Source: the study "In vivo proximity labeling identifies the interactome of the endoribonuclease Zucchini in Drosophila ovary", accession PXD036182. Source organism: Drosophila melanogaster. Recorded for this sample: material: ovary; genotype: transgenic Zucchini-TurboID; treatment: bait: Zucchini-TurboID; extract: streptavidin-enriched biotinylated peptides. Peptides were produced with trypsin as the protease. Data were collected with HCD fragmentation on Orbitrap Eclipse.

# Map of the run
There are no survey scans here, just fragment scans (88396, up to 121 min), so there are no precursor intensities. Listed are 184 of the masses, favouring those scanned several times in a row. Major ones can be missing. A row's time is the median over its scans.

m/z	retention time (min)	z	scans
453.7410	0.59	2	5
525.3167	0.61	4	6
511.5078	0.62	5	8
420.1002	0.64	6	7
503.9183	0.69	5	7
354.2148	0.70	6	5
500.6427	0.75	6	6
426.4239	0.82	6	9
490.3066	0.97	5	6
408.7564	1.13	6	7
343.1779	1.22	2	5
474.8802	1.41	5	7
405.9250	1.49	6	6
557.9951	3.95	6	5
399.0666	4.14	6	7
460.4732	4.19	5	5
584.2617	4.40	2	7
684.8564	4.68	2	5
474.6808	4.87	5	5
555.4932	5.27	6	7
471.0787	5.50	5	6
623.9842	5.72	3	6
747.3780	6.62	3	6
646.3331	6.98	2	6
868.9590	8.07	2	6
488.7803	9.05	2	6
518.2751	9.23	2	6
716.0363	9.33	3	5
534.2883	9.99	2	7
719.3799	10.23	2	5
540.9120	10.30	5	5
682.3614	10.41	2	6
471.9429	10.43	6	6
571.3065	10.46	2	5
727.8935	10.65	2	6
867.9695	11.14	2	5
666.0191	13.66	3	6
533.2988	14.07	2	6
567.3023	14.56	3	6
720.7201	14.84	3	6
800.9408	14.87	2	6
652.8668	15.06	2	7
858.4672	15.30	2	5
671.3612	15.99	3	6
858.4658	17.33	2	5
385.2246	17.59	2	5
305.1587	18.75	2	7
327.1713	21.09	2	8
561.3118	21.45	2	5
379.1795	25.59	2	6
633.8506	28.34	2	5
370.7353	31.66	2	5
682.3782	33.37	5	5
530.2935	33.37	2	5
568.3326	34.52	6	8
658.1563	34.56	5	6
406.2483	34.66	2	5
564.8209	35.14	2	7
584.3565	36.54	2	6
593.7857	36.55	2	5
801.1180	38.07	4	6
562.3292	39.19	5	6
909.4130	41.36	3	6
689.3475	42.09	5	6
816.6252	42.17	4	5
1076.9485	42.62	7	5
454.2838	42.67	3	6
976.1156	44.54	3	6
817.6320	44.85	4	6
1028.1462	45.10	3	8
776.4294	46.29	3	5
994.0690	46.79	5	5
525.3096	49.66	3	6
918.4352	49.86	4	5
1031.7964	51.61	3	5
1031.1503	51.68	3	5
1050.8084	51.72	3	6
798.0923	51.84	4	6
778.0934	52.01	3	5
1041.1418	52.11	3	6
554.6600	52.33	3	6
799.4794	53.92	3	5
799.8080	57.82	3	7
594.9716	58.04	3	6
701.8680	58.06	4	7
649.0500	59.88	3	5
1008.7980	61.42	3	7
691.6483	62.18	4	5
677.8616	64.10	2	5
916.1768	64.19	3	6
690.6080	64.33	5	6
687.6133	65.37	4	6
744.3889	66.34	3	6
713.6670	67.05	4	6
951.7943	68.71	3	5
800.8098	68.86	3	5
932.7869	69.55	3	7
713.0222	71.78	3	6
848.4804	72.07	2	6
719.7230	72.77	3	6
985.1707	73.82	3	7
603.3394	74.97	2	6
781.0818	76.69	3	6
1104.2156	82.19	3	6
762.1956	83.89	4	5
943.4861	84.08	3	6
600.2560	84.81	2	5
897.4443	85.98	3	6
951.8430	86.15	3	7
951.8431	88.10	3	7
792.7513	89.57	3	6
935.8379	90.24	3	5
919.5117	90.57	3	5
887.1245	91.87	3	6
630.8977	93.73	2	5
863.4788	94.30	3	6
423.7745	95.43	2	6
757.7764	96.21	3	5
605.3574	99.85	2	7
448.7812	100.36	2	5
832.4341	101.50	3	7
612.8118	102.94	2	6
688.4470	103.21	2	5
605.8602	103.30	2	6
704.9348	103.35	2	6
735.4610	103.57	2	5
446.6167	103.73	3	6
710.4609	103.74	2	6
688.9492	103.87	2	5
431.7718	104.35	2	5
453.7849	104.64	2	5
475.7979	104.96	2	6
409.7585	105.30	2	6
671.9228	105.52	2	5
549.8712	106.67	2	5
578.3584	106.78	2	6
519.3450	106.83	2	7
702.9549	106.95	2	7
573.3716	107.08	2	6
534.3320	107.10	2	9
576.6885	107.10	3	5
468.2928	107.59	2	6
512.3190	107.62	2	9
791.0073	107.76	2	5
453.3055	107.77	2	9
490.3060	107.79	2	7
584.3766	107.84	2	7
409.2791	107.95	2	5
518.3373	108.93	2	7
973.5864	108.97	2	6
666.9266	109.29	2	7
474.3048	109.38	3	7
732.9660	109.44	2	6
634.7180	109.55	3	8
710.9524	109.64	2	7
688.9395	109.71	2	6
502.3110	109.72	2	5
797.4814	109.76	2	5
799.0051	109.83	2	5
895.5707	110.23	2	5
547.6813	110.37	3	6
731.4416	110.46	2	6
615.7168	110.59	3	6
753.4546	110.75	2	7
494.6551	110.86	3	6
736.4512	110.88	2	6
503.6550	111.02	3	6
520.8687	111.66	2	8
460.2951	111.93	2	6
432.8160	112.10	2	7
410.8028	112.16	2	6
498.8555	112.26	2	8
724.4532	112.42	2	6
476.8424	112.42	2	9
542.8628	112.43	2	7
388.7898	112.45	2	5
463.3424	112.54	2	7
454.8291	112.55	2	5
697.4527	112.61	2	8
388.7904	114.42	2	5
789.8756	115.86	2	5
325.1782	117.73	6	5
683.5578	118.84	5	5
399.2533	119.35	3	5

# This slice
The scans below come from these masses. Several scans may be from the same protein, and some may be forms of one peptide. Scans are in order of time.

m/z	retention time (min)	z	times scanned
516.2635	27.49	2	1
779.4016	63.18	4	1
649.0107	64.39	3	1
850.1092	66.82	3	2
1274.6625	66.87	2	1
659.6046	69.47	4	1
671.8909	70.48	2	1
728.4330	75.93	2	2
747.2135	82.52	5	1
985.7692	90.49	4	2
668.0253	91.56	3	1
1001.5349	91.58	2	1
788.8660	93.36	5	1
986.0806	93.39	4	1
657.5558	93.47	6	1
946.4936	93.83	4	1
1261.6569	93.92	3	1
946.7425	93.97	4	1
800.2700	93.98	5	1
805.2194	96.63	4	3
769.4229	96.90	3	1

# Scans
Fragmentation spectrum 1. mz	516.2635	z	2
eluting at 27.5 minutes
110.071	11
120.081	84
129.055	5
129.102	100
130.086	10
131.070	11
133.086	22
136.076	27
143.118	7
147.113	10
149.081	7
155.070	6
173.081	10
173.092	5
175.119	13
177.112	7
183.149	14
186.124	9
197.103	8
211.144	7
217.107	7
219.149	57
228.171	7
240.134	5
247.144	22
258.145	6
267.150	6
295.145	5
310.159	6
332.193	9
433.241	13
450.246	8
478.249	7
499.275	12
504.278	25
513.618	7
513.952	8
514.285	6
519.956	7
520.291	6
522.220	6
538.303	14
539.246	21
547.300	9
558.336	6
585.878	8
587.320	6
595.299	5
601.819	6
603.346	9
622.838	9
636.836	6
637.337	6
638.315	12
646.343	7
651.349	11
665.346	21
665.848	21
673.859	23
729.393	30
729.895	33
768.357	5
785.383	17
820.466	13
Peak identities: 539.246 y4, 638.315 y5, 785.383 y6, 247.144 b2, 522.220 y4-17, 768.357 y6-17, 219.149 a2, 538.303 internal FVKY, 120.081 F immonium, 136.076 Y immonium
Rank 1: VFFVKYND
Certainty: possible

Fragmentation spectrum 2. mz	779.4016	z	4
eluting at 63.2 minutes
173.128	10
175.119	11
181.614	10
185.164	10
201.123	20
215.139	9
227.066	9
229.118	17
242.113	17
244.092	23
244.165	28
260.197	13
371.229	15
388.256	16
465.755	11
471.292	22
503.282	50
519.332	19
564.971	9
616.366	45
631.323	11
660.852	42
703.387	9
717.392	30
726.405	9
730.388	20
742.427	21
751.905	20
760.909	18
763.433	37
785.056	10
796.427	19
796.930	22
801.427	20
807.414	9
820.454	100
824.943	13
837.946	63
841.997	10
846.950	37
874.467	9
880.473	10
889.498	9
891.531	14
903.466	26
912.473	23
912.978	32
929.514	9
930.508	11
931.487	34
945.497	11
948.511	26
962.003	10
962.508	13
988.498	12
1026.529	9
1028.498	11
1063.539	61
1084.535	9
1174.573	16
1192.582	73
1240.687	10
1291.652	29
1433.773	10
Peak identities: 260.197 y2, 388.256 y3, 503.282 y4, 616.366 y5, 763.433 y6, 820.454 y7, 948.511 y8, 1063.539 y9, 1192.582 y10, 1291.652 y11, 471.292 b5, 631.323 b6, 730.388 b7, 801.427 b8, 929.514 b9, 660.852 b12(2+), 1433.773 b13, 717.392 b13(2+), 760.909 b14(2+), 796.427 b15(2+), 846.950 b16(2+), 564.971 b16(3+), 912.473 b17(2+), 962.003 b18(2+), 1026.529 b19(2+), 371.229 y3-17, 930.508 y8-18, 931.487 y8-17, 465.755 y8-18(2+), 1174.573 y10-18, 1084.535 y19-18(2+), 751.905 b14-18(2+), 837.946 b16-18(2+), 903.466 b17-18(2+), 173.128 internal IS-28, 201.123 internal IS, 229.118 internal DI, 244.092 internal DQ, 796.930 b15(2+) iso1, 912.978 b17(2+) iso1, 962.508 b18(2+) iso1
Rank 1: KTAAVC(+57.02)VAKLYDISATMVEDQGFLDQLK
Certainty: confident

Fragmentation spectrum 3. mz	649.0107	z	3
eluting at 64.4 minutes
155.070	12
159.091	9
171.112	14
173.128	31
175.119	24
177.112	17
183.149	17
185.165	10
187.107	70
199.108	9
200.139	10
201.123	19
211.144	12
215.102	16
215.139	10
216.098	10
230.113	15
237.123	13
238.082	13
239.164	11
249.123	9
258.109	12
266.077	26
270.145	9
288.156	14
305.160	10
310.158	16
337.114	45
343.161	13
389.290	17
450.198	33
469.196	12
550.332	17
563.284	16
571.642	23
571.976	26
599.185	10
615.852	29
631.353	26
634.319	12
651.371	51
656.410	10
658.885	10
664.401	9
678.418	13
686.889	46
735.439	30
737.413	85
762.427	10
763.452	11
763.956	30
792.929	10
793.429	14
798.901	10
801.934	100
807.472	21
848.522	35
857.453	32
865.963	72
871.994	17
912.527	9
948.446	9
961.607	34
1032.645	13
Peak identities: 175.119 y1, 550.332 y10(2+), 615.852 y11(2+), 651.371 y12(2+), 686.889 y13(2+), 737.413 y14(2+), 801.934 y15(2+), 865.963 y16(2+), 215.102 b2, 343.161 b3, 792.929 b15(2+), 912.527 y8-17, 793.429 y15-17(2+), 857.453 y16-17(2+), 187.107 a2, 171.112 internal AV, 173.128 internal IS-28, 201.123 internal IS, 230.113 internal QE-28, 258.109 internal QE
Rank 1: DVQETAAMAVISRVIGER
Certainty: confident

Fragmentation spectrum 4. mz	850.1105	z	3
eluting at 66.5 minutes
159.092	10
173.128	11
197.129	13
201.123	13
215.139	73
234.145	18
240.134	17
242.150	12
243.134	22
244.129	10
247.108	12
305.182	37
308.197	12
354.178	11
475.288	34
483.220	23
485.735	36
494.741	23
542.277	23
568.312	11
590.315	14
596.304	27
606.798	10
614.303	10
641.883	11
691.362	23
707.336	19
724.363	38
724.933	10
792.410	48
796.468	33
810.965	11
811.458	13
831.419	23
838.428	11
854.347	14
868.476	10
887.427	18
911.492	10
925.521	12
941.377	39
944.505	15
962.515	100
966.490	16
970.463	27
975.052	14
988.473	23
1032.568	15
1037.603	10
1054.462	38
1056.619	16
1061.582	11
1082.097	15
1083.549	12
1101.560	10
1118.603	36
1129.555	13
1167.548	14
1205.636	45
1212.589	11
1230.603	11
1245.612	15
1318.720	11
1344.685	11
Peak identities: 234.145 y2, 305.182 y3, 475.288 y5, 590.315 y6, 691.362 y7, 792.410 y8, 962.515 y10, 1061.582 y11, 1118.603 y12, 1205.636 y13, 1318.720 y14, 243.134 b2, 596.304 b6, 838.428 b8, 966.490 b9, 1129.555 b10, 1230.603 b11, 201.123 y4-17(2+), 831.419 y9-18, 944.505 y10-18, 707.336 b7-18, 1212.589 b11-18, 215.139 a2, 568.312 a6, 1101.560 a10, 240.134 internal PAA, 242.150 internal LQ, 244.129 internal SGV, 354.178 internal PAAN, 483.220 internal PAANE
Rank 1: EIPAANELQYTLSGVIGTTDGIASK
Certainty: confident

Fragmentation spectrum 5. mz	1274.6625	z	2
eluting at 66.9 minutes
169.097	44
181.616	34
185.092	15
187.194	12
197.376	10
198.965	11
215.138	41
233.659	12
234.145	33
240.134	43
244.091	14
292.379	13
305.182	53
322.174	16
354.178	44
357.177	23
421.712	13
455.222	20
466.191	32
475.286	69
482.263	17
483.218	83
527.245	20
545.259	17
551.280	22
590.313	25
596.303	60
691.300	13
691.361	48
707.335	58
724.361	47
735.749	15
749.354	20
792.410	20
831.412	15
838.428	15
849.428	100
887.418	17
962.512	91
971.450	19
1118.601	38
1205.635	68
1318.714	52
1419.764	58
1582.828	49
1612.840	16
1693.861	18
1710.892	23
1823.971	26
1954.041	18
Same neutral mass as scan 4, at another charge and at about the same time. The peaks in common include that scan's y5, y6, y7, y8, y10, y12, y13 and y14.
Peak identities: 234.145 y2, 305.182 y3, 475.286 y5, 590.313 y6, 691.361 y7, 792.410 y8, 849.428 y9, 962.512 y10, 1118.601 y12, 1205.635 y13, 1318.714 y14, 1419.764 y15, 1582.828 y16, 1710.892 y17, 1823.971 y18, 482.263 b5, 596.303 b6, 838.428 b8, 831.412 y9-18, 1693.861 y17-17, 322.174 b3-18, 707.335 b7-18, 215.138 a2, 169.097 internal PA, 240.134 internal PAA, 244.091 internal NE, 354.178 internal PAAN, 357.177 internal NEL, 483.218 internal PAANE
Rank 1: EIPAANELQYTLSGVIGTTDGIASK
Certainty: confident

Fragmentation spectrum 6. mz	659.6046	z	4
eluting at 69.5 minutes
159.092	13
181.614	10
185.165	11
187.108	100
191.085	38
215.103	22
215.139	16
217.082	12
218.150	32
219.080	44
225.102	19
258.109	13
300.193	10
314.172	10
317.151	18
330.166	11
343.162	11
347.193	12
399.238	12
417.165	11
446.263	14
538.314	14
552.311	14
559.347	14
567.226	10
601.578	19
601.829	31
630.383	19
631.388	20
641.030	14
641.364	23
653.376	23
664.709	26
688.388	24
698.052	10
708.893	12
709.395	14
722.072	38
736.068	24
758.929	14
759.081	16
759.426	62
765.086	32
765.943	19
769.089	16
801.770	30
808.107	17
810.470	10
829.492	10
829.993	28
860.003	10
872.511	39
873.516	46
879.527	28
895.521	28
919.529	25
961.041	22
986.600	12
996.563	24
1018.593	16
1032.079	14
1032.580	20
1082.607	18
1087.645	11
Compared with scan 3, this peptide measures about 690.38 Da heavier. Shared peaks include scan 3's b2 and b3. Moved by the same mass, divided by the ion's charge: scan 3's y10(2+) to 895.521 (y16(2+) here), y11(2+) to 961.041 (y17(2+) here), y12(2+) to 996.563 (y18(2+) here), y13(2+) to 1032.079 (y19(2+) here), y14(2+) to 1082.607 (y20(2+) here).
Peak identities: 709.395 y6, 810.470 y14(2+), 860.003 y15(2+), 895.521 y16(2+), 961.041 y17(2+), 641.030 y17(3+), 996.563 y18(2+), 664.709 y18(3+), 1032.079 y19(2+), 688.388 y19(3+), 1082.607 y20(2+), 722.072 y20(3+), 765.086 y21(3+), 215.103 b2, 343.162 b3, 187.108 a2, 300.193 internal VIS, 641.364 y17(3+) iso1, 1032.580 y19(2+) iso1
Rank 1: DVQETAAMAVISRVIGERSSQLFK
Certainty: probable
Likely interfering peptide: SMVKKWQTLIEAIVEAK [z=3] - 218.150 y2, 219.080 b2, 347.193 y3, 446.263 y4, 559.347 y5, 630.383 y6, 759.426 y7, 872.511 y8

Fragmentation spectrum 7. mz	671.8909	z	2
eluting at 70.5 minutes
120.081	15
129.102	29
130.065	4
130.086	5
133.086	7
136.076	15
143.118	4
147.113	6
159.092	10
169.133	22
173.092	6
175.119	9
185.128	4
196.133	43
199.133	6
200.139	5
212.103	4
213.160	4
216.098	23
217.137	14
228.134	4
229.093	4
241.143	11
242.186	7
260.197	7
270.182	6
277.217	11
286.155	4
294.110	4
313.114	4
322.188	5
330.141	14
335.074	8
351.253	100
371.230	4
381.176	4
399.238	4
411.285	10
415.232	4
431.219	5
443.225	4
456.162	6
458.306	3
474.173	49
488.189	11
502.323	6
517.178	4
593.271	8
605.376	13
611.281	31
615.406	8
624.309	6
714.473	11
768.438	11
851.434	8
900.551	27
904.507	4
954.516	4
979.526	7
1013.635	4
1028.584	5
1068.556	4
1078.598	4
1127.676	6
Peak identities: 147.113 y1, 260.197 y2, 502.323 y4, 615.406 y5, 714.473 y6, 900.551 y7, 1013.635 y8, 1127.676 y9, 216.098 b2, 330.141 b3, 443.225 b4, 129.102 y1-18, 130.086 y1-17, 242.186 y2-18, 371.230 y3-18, 313.114 b3-17, 415.232 a4, 399.238 internal IWV, 159.092 W immonium
Rank 1: TNNIWVLLELK
Certainty: confident

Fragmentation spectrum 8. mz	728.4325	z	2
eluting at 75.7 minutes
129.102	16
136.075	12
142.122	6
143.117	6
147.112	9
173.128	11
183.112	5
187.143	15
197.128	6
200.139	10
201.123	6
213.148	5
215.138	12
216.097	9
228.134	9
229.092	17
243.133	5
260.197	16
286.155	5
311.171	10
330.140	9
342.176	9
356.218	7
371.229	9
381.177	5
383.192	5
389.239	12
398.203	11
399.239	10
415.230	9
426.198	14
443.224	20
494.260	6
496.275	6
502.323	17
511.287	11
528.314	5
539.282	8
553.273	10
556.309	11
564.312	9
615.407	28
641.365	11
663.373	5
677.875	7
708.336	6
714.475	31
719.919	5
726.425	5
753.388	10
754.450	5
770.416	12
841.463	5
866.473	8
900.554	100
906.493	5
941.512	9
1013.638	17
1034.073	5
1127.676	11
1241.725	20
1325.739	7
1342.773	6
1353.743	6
Relative to scan 7, this peptide measures about 113.08 Da heavier. Recurring here: scan 7's y1, y2, y4, y5, y6, y7, y8 and y9. Shifted by that mass: that scan's b3 to 443.224 (b4 here), b4 to 556.309 (b5 here).
Peak identities: 147.112 y1, 260.197 y2, 389.239 y3, 502.323 y4, 615.407 y5, 714.475 y6, 900.554 y7, 1013.638 y8, 1127.676 y9, 1241.725 y10, 1342.773 y11, 215.138 b2, 443.224 b4, 556.309 b5, 841.463 b7, 129.102 y1-18, 371.229 y3-18, 1325.739 y11-17, 663.373 y11-17(2+), 197.128 b2-18, 311.171 b3-18, 426.198 b4-17, 539.282 b5-17, 187.143 a2, 415.230 a4, 528.314 a5, 719.919 prec-17(2+), 200.139 internal NI-28, 216.097 internal TN, 228.134 internal NI, 229.092 internal NN, 243.133 internal LE, 286.155 internal WV, 330.140 internal TNN, 342.176 internal NNI, 356.218 internal LLE, 399.239 internal IWV
Rank 1: LTNNIWVLLELK
Certainty: confident

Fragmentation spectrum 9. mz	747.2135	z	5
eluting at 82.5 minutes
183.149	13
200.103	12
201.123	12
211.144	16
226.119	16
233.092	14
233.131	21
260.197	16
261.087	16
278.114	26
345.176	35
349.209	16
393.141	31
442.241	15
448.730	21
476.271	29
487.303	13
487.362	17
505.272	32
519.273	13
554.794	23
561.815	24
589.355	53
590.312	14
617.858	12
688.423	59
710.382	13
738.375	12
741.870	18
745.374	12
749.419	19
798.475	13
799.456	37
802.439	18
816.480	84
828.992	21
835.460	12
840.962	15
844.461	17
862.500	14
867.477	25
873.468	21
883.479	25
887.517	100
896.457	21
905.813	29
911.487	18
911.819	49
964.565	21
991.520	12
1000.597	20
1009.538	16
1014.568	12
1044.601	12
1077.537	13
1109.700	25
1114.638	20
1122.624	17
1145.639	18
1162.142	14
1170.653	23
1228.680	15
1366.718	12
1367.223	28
Peak identities: 260.197 y2, 476.271 y4, 589.355 y5, 688.423 y6, 816.480 y7, 887.517 y8, 1000.597 y9, 1114.638 y10, 1014.568 y18(2+), 278.114 b2, 393.141 b3, 844.461 b21(3+), 873.468 b22(3+), 1366.718 b23(2+), 911.487 b23(3+), 798.475 y7-18, 799.456 y7-17, 261.087 b2-17, 183.149 internal PI-28, 200.103 internal AQ, 201.123 internal LS, 211.144 internal PI, 911.819 b23(3+) iso1, 1367.223 b23(2+) iso1
Rank 1: YNDPIYVKLEKLDIMIRLANQSNIAQVLSELK
Certainty: probable

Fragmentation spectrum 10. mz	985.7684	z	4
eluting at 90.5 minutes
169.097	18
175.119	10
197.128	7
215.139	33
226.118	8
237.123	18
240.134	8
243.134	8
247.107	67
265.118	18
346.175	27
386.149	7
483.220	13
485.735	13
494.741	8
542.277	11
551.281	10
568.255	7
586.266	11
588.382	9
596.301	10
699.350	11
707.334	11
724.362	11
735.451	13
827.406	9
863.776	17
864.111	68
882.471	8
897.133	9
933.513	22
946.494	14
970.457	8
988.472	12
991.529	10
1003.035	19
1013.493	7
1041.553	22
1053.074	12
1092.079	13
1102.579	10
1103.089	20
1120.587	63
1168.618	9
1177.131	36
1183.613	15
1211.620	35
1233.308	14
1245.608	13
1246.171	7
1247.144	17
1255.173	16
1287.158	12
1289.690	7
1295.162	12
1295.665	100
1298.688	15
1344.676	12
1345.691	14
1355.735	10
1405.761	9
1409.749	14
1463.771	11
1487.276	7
Peak identities: 175.119 y1, 588.382 y5, 735.451 y6, 1409.749 y12, 933.513 y17(2+), 1041.553 y19(2+), 1092.079 y20(2+), 1120.587 y21(2+), 1177.131 y22(2+), 1255.173 y24(2+), 1298.688 y25(2+), 1405.761 y27(2+), 1487.276 y28(2+), 243.134 b2, 596.301 b6, 1168.618 y22-17(2+), 1246.171 y24-18(2+), 1289.690 y25-18(2+), 707.334 b7-18, 215.139 a2, 240.134 internal PAA, 483.220 internal PAANE
Rank 1: EIPAANELQYTLSGVIGTTDGIASKMTTNNIFTIAKR at M+1
Certainty: probable

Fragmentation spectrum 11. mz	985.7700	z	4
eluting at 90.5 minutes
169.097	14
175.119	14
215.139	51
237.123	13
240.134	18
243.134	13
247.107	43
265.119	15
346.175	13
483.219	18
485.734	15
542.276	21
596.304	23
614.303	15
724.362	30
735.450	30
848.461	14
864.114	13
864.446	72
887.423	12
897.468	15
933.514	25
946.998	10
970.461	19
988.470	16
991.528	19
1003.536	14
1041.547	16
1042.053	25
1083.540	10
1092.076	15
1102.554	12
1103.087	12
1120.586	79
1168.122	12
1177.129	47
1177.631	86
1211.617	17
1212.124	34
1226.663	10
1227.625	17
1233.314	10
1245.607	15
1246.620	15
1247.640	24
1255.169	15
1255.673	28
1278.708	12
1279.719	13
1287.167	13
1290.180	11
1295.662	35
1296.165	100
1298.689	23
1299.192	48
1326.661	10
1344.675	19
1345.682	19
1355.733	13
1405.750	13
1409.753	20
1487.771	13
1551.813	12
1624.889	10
Peak identities: 175.119 y1, 735.450 y6, 1278.708 y11, 1409.753 y12, 1624.889 y14, 848.461 y15(2+), 933.514 y17(2+), 1041.547 y19(2+), 1092.076 y20(2+), 1120.586 y21(2+), 1177.129 y22(2+), 1226.663 y23(2+), 1255.169 y24(2+), 1298.689 y25(2+), 1405.750 y27(2+), 243.134 b2, 596.304 b6, 1168.122 y22-18(2+), 1290.180 y25-17(2+), 1326.661 b12-17, 215.139 a2, 240.134 internal PAA, 483.219 internal PAANE, 1042.053 y19(2+) iso1, 1177.631 y22(2+) iso1, 1255.673 y24(2+) iso1, 1279.719 y11 iso1, 1299.192 y25(2+) iso1
Rank 1: EIPAANELQYTLSGVIGTTDGIASKMTTNNIFTIAKR at M+1
Certainty: probable

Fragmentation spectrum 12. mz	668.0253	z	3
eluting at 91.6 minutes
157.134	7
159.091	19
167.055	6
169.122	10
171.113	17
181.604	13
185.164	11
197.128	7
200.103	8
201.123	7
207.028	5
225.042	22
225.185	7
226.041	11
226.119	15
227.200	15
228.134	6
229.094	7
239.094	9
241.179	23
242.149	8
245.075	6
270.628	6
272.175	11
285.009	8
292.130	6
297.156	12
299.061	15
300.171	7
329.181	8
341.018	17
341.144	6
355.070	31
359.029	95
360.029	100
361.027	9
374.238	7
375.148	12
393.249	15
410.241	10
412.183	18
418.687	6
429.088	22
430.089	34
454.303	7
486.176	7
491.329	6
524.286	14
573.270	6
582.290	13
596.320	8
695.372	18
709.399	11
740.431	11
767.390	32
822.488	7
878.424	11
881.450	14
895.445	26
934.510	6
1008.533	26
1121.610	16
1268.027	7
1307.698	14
Peak identities: 393.249 y3, 197.128 y3(2+), 524.286 y4, 767.390 y6, 895.445 y7, 1008.533 y8, 1121.610 y9, 1307.698 y10, 171.113 b2, 582.290 b6, 695.372 b7, 881.450 b8, 878.424 y7-17, 297.156 internal PQA, 341.144 internal DPQ, 375.148 internal GWM, 410.241 internal PQAI, 412.183 internal DPQA, 596.320 internal PQAIW, 709.399 internal PQAIWL, 159.091 W immonium
Rank 1: GIDPQAIWLLQGWMFVK
Certainty: confident

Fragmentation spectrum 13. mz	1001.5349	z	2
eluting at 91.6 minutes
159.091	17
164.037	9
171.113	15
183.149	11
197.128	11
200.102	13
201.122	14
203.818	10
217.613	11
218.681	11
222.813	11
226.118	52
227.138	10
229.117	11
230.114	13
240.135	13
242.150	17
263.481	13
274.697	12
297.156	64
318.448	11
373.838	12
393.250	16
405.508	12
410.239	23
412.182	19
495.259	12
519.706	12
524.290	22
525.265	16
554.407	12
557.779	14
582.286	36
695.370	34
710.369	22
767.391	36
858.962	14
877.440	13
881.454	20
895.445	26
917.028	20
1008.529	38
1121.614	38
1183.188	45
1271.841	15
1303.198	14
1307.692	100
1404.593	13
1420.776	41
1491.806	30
The same neutral mass as scan 12, at another charge and at about the same time. Shared peaks include that scan's b8, y3, y4, y6, y7, y8, y9 and y10.
Peak identities: 393.250 y3, 524.290 y4, 710.369 y5, 767.391 y6, 895.445 y7, 1008.529 y8, 1121.614 y9, 1307.692 y10, 1420.776 y11, 1491.806 y12, 858.962 y14(2+), 171.113 b2, 582.286 b6, 695.370 b7, 881.454 b8, 200.102 internal QA, 201.122 internal ID-28, 226.118 internal PQ, 229.117 internal ID, 242.150 internal LQ, 297.156 internal PQA, 410.239 internal PQAI, 412.182 internal DPQA, 159.091 W immonium
Rank 1: GIDPQAIWLLQGWMFVK
Certainty: confident

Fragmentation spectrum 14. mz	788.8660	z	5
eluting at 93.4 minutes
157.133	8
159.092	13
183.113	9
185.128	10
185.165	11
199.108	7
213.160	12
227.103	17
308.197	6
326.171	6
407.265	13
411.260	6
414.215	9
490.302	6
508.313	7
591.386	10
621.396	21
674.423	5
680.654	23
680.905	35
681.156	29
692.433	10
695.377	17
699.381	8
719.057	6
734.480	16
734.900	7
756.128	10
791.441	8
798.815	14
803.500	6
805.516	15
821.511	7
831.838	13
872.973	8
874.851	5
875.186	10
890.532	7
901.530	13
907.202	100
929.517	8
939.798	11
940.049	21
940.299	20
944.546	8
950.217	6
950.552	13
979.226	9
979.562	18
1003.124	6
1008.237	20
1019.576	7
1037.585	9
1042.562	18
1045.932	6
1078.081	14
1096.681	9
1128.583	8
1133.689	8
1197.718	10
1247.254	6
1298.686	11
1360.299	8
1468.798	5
Peak identities: 1096.681 y9, 1133.689 y19(2+), 756.128 y19(3+), 1197.718 y20(2+), 798.815 y20(3+), 1247.254 y21(2+), 831.838 y21(3+), 874.851 y22(3+), 1360.299 y23(2+), 907.202 y23(3+), 950.217 y24(3+), 979.226 y25(3+), 1008.237 y26(3+), 1045.932 y27(3+), 185.128 b2, 591.386 b6, 692.433 b7, 805.516 b8, 490.302 y8-18(2+), 674.423 b7-18, 157.133 a2, 308.197 internal PPL, 326.171 internal PEV, 407.265 internal PPLV, 411.260 internal PLVT, 508.313 internal PPLVT, 621.396 internal PPLVTL, 875.186 y22(3+) iso1, 950.552 y24(3+) iso1, 979.562 y25(3+) iso1
Rank 1: LAPPLVTLLSSEPEVQYVALRNINLIVQKRPDILK
Certainty: probable

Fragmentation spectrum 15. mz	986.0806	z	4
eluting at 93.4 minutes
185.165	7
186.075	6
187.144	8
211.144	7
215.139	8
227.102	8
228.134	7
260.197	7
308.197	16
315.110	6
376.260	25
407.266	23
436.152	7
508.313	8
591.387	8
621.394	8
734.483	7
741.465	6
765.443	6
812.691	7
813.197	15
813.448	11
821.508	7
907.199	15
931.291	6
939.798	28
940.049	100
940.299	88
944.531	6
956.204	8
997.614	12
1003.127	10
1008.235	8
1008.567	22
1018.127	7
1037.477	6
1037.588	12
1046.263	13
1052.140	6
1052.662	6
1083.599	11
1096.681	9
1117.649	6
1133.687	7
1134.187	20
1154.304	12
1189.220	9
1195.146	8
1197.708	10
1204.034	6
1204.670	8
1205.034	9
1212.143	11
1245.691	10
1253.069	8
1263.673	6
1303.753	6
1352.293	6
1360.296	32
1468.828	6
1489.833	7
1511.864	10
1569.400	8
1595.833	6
Peak identities: 260.197 y2, 187.144 y3(2+), 741.465 y6, 997.614 y8, 1096.681 y9, 1133.687 y19(2+), 1197.708 y20(2+), 1360.296 y23(2+), 907.199 y23(3+), 1511.864 y26(2+), 1008.235 y26(3+), 939.798 y33(4+), 591.387 b6, 1189.220 y20-17(2+), 940.049 y33(4+) iso1, 940.299 y33(4+) iso2, 1008.567 y26(3+) iso1, 1134.187 y19(2+) iso1
Rank 1: LAPPLVTLLSSEPEVQYVALRNINLIVQKRPDILK at M+1
Certainty: probable

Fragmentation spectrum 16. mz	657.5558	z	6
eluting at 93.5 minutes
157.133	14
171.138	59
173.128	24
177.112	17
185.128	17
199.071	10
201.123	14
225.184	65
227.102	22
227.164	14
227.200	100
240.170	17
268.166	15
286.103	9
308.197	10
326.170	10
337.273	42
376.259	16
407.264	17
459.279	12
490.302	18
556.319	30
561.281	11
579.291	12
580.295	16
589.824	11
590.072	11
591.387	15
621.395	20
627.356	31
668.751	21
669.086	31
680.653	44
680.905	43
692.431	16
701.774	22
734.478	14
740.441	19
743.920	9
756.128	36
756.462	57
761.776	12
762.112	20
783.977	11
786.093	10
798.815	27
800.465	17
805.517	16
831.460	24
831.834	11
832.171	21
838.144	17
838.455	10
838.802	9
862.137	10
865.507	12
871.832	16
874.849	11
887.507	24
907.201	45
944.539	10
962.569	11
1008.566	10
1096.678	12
The same neutral mass as scan 14, in a different charge state and at about the same time. Recurring here: scan 14's b7, b8, y9, y19(3+), y20(3+), y21(3+), y22(3+) and y23(3+).
Peak identities: 1096.678 y9, 668.751 y17(3+), 701.774 y18(3+), 756.128 y19(3+), 798.815 y20(3+), 831.834 y21(3+), 874.849 y22(3+), 907.201 y23(3+), 185.128 b2, 591.387 b6, 692.431 b7, 805.517 b8, 490.302 y8-18(2+), 157.133 a2, 308.197 internal PPL, 326.170 internal PEV, 407.264 internal PPLV, 621.395 internal PPLVTL, 669.086 y17(3+) iso1, 756.462 y19(3+) iso1, 832.171 y21(3+) iso1
Rank 1: LAPPLVTLLSSEPEVQYVALRNINLIVQKRPDILK
Certainty: probable

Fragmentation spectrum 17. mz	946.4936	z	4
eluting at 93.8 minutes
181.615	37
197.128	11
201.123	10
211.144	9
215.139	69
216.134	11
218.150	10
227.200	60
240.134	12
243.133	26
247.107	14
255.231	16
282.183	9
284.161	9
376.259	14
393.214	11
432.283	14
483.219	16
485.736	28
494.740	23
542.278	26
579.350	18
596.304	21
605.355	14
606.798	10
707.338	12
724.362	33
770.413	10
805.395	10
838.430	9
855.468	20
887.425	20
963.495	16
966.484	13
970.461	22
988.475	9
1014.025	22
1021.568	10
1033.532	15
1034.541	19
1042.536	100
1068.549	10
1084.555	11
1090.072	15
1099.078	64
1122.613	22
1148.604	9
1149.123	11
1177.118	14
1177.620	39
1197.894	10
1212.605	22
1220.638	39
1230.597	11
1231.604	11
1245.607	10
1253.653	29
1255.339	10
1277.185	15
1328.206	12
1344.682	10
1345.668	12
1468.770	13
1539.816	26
Against scan 5, this peptide measures about 1234.63 Da heavier. Recurring here: scan 5's b6 and b8. Shifted by that mass: scan 5's y2 to 1468.770 (y13 here), y3 to 1539.816 (y14 here).
Peak identities: 218.150 y2, 432.283 y4, 579.350 y5, 1021.568 y9, 1122.613 y10, 1253.653 y11, 1468.770 y13, 1539.816 y14, 770.413 y14(2+), 855.468 y16(2+), 963.495 y18(2+), 1014.025 y19(2+), 1042.536 y20(2+), 1099.078 y21(2+), 1148.604 y22(2+), 1177.118 y23(2+), 1220.638 y24(2+), 1277.185 y25(2+), 243.133 b2, 596.304 b6, 838.430 b8, 966.484 b9, 1230.597 b11, 201.123 y2-17, 1033.532 y20-18(2+), 1090.072 y21-18(2+), 393.214 b4-18, 707.338 b7-18, 215.139 a2, 211.144 internal IP, 216.134 internal SK, 240.134 internal PAA, 282.183 internal IPA, 483.219 internal PAANE, 1231.604 b11 iso1
Rank 1: EIPAANELQYTLSGVIGTTDGIASKMTTNNIFTIAK
Certainty: confident

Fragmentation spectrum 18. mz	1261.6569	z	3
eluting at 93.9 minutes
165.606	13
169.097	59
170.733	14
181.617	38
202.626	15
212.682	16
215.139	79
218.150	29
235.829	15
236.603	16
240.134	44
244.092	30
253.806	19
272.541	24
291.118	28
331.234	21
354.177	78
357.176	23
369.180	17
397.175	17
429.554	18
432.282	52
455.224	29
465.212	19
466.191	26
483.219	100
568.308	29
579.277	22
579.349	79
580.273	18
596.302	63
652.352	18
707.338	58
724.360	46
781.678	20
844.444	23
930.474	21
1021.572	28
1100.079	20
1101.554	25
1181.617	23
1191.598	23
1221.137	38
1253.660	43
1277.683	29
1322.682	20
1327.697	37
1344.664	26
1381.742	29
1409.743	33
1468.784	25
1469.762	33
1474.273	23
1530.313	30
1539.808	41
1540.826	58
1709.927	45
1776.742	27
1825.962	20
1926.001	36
Same neutral mass as scan 17, in a different charge state and at about the same time. Recurring here: that scan's b6, y2, y4, y5, y9, y11, y13 and y14.
Peak identities: 218.150 y2, 331.234 y3, 432.282 y4, 579.349 y5, 1021.572 y9, 1253.660 y11, 1381.742 y12, 1468.784 y13, 1539.808 y14, 1709.927 y16, 1926.001 y18, 1327.697 y26(2+), 596.302 b6, 579.277 b6-17, 707.338 b7-18, 215.139 a2, 568.308 a6, 240.134 internal PAA, 354.177 internal PAAN, 357.176 internal NEL, 483.219 internal PAANE
Rank 1: EIPAANELQYTLSGVIGTTDGIASKMTTNNIFTIAK
Certainty: probable

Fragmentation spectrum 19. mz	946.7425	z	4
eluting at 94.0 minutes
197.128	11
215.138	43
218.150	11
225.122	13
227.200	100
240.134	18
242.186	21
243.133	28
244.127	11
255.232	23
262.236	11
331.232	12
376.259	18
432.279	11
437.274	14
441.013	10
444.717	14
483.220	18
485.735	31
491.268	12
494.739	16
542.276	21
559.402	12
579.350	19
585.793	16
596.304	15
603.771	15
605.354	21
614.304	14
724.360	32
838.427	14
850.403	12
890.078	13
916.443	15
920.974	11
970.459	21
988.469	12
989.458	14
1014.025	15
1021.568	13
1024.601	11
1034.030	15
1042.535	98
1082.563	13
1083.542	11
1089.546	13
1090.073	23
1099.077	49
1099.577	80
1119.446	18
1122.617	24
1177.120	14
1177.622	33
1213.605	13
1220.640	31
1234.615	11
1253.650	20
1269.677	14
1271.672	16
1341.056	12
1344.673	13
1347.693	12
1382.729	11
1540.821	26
Peak identities: 218.150 y2, 331.232 y3, 432.279 y4, 579.350 y5, 1021.568 y9, 1122.617 y10, 1253.650 y11, 1014.025 y19(2+), 1042.535 y20(2+), 1099.077 y21(2+), 1177.120 y23(2+), 1220.640 y24(2+), 243.133 b2, 596.304 b6, 838.427 b8, 1034.030 y20-17(2+), 1090.073 y21-18(2+), 225.122 b2-18, 215.138 a2, 240.134 internal PAA, 244.127 internal SGV, 483.220 internal PAANE, 1099.577 y21(2+) iso1, 1177.622 y23(2+) iso1
Rank 1: EIPAANELQYTLSGVIGTTDGIASKMTTNNIFTIAK at M+1
Certainty: probable
Competing matches: EIPAANELQ(+0.98)YTLSGVIGTTDGIASKMTTNNIFTIAK - unlikely
Either deamidation, or the instrument picked a heavier isotope.

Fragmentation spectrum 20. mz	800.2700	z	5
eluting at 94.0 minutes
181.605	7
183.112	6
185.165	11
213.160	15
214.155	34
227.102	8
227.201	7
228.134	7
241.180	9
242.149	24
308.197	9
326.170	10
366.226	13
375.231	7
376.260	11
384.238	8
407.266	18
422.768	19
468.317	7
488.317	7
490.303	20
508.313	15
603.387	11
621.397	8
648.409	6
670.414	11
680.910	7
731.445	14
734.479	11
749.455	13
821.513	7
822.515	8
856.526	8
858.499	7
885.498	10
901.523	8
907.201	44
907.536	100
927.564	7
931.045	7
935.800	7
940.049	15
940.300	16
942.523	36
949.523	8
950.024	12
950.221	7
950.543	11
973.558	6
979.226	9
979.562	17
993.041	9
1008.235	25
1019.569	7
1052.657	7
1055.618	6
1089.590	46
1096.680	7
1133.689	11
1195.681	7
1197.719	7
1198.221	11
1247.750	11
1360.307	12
Peak identities: 1096.680 y9, 1133.689 y19(2+), 1197.719 y20(2+), 1360.307 y23(2+), 907.201 y23(3+), 950.221 y24(3+), 979.226 y25(3+), 1008.235 y26(3+), 242.149 b2, 648.409 b6, 749.455 b7, 490.303 y8-18(2+), 731.445 b7-18, 214.155 a2, 308.197 internal PPL, 326.170 internal PEV, 384.238 internal LRN, 407.266 internal PPLV, 508.313 internal PPLVT, 621.397 internal PPLVTL, 907.536 y23(3+) iso1, 979.562 y25(3+) iso1, 1198.221 y20(2+) iso1
Rank 1: (+57.02)-LAPPLVTLLSSEPEVQYVALRNINLIVQKRPDILK
Certainty: unlikely

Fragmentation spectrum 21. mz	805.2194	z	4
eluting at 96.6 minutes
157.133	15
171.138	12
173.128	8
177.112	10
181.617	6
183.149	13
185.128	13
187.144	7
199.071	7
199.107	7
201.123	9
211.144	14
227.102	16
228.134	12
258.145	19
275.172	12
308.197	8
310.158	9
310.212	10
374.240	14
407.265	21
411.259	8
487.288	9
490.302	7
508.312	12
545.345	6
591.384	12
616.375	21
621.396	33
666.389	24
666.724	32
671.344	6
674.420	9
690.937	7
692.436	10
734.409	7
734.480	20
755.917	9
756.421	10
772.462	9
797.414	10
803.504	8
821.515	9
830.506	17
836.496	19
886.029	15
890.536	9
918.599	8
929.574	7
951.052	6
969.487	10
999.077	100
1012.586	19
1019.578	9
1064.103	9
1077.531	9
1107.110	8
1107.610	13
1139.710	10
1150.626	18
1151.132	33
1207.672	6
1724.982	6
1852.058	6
Relative to scan 16, this peptide measures about 722.44 Da lighter. The peaks in common include that scan's b2, b6 and b7. Moved by the same mass, divided by the ion's charge: scan 16's y9 to 374.240 (y3 here), y23(3+) to 666.389 (y17(3+) here).
Peak identities: 275.172 y2, 374.240 y3, 690.937 y12(2+), 772.462 y13(2+), 836.496 y14(2+), 886.029 y15(2+), 999.077 y17(2+), 666.389 y17(3+), 1107.110 y19(2+), 1150.626 y20(2+), 185.128 b2, 591.384 b6, 692.436 b7, 918.599 b9, 258.145 y2-17, 674.420 b7-18, 157.133 a2, 308.197 internal PPL, 310.212 internal PLV, 407.265 internal PPLV, 411.259 internal PLVT, 508.312 internal PPLVT, 621.396 internal PPLVTL, 666.724 y17(3+) iso1, 1107.610 y19(2+) iso1, 1151.132 y20(2+) iso1
Rank 1: LAPPLVTLLSSEPEVQYVALRNINLIVQK
Certainty: probable

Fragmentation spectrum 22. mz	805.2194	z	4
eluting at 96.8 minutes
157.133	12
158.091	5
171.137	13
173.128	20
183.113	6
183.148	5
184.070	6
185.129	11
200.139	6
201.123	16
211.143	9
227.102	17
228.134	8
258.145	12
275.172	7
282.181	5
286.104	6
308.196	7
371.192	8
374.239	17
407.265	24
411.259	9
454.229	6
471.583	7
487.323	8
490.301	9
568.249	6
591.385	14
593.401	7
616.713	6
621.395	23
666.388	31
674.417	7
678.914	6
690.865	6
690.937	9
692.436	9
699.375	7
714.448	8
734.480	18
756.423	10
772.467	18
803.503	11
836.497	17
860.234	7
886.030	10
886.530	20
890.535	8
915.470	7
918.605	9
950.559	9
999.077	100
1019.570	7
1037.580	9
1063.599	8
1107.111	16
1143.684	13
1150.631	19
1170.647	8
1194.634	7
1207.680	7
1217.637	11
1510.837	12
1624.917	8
The same precursor as scan 21 and at about the same time. Recurring here: that scan's y12(2+), y13(2+), y14(2+), y15(2+), y17(2+), y17(3+), y19(2+) and y20(2+).
Peak identities: 275.172 y2, 374.239 y3, 487.323 y4, 714.448 y6, 690.937 y12(2+), 772.467 y13(2+), 836.497 y14(2+), 886.030 y15(2+), 950.559 y16(2+), 999.077 y17(2+), 666.388 y17(3+), 1063.599 y18(2+), 1107.111 y19(2+), 1150.631 y20(2+), 185.129 b2, 282.181 b3, 591.385 b6, 692.436 b7, 918.605 b9, 258.145 y2-17, 674.417 b7-18, 157.133 a2, 173.128 internal VT-28, 183.113 internal VT-18, 183.148 internal PL-28, 200.139 internal VQ-28, 201.123 internal VT, 211.143 internal PL, 227.102 internal EP, 228.134 internal VQ, 308.196 internal PPL, 407.265 internal PPLV, 411.259 internal PLVT, 454.229 internal PEVQ, 621.395 internal PPLVTL, 886.530 y15(2+) iso1
Rank 1: LAPPLVTLLSSEPEVQYVALRNINLIVQK
Certainty: confident

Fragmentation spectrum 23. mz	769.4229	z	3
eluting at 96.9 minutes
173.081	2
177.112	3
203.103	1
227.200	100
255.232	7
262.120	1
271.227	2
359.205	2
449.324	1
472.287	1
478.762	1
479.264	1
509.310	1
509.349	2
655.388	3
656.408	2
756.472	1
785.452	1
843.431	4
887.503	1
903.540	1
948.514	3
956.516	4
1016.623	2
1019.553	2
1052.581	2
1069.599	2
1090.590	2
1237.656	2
Peak identities: 203.103 y2, 359.205 y3, 472.287 y4, 656.408 y6, 785.452 y7, 948.514 y8, 1019.553 y9, 1090.590 y10, 1237.656 y11, 843.431 b8, 956.516 b9, 478.762 b9(2+), 1069.599 b10, 1052.581 b19(2+), 479.264 b9(2+) iso1
Rank 1: SRSVEVANIIFAAYEAIIRSP
Certainty: confident

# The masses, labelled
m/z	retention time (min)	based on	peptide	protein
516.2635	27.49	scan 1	VFFVKYND (uncertain)	AP-1-2beta, if the peptide is right
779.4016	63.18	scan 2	KTAAVC(+57.02)VAKLYDISATMVEDQGFLDQLK	AP-1-2beta
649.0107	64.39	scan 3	DVQETAAMAVISRVIGER	Naglu
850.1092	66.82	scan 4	EIPAANELQYTLSGVIGTTDGIASK	AP-1-2beta
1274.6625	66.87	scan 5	EIPAANELQYTLSGVIGTTDGIASK	AP-1-2beta
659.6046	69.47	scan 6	DVQETAAMAVISRVIGERSSQLFK	Naglu
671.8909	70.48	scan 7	TNNIWVLLELK	AP-1-2beta
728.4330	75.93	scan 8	LTNNIWVLLELK	AP-1-2beta
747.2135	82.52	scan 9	YNDPIYVKLEKLDIMIRLANQSNIAQVLSELK	AP-1-2beta
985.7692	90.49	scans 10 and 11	EIPAANELQYTLSGVIGTTDGIASKMTTNNIFTIAKR at M+1	AP-1-2beta
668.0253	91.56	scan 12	GIDPQAIWLLQGWMFVK	Naglu
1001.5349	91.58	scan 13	GIDPQAIWLLQGWMFVK	Naglu
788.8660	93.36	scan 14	LAPPLVTLLSSEPEVQYVALRNINLIVQKRPDILK	AP-1-2beta
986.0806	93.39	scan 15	LAPPLVTLLSSEPEVQYVALRNINLIVQKRPDILK at M+1	AP-1-2beta
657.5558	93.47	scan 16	LAPPLVTLLSSEPEVQYVALRNINLIVQKRPDILK	AP-1-2beta
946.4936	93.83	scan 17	EIPAANELQYTLSGVIGTTDGIASKMTTNNIFTIAK	AP-1-2beta
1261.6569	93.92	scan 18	EIPAANELQYTLSGVIGTTDGIASKMTTNNIFTIAK	AP-1-2beta
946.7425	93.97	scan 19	EIPAANELQYTLSGVIGTTDGIASKMTTNNIFTIAK at M+1	AP-1-2beta
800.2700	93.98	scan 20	(+57.02)-LAPPLVTLLSSEPEVQYVALRNINLIVQKRPDILK (only a guess)	AP-1-2beta, if the peptide is right
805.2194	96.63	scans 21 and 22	LAPPLVTLLSSEPEVQYVALRNINLIVQK	AP-1-2beta
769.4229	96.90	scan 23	SRSVEVANIIFAAYEAIIRSP	AP-1-2beta

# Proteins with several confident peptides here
- Scans 2, 4, 5, 7, 8, 9, 10, 11, 14, 15, 16, 17, 18, 19, 21, 22 and 23: 10 peptides of AP complex subunit beta (AP-1-2beta, Q24253). These scans cover residues 139-166, 285-319, 329-360, 826-862, 876-887 and 901-921 of its 921 residues. Scans 1 and 20 may belong here too.
- Scans 3, 6, 12 and 13: 3 peptides of Alpha-N-acetylglucosaminidase (Naglu, Q9VLL5). These scans cover residues 50-73 and 359-375 of its 778 residues.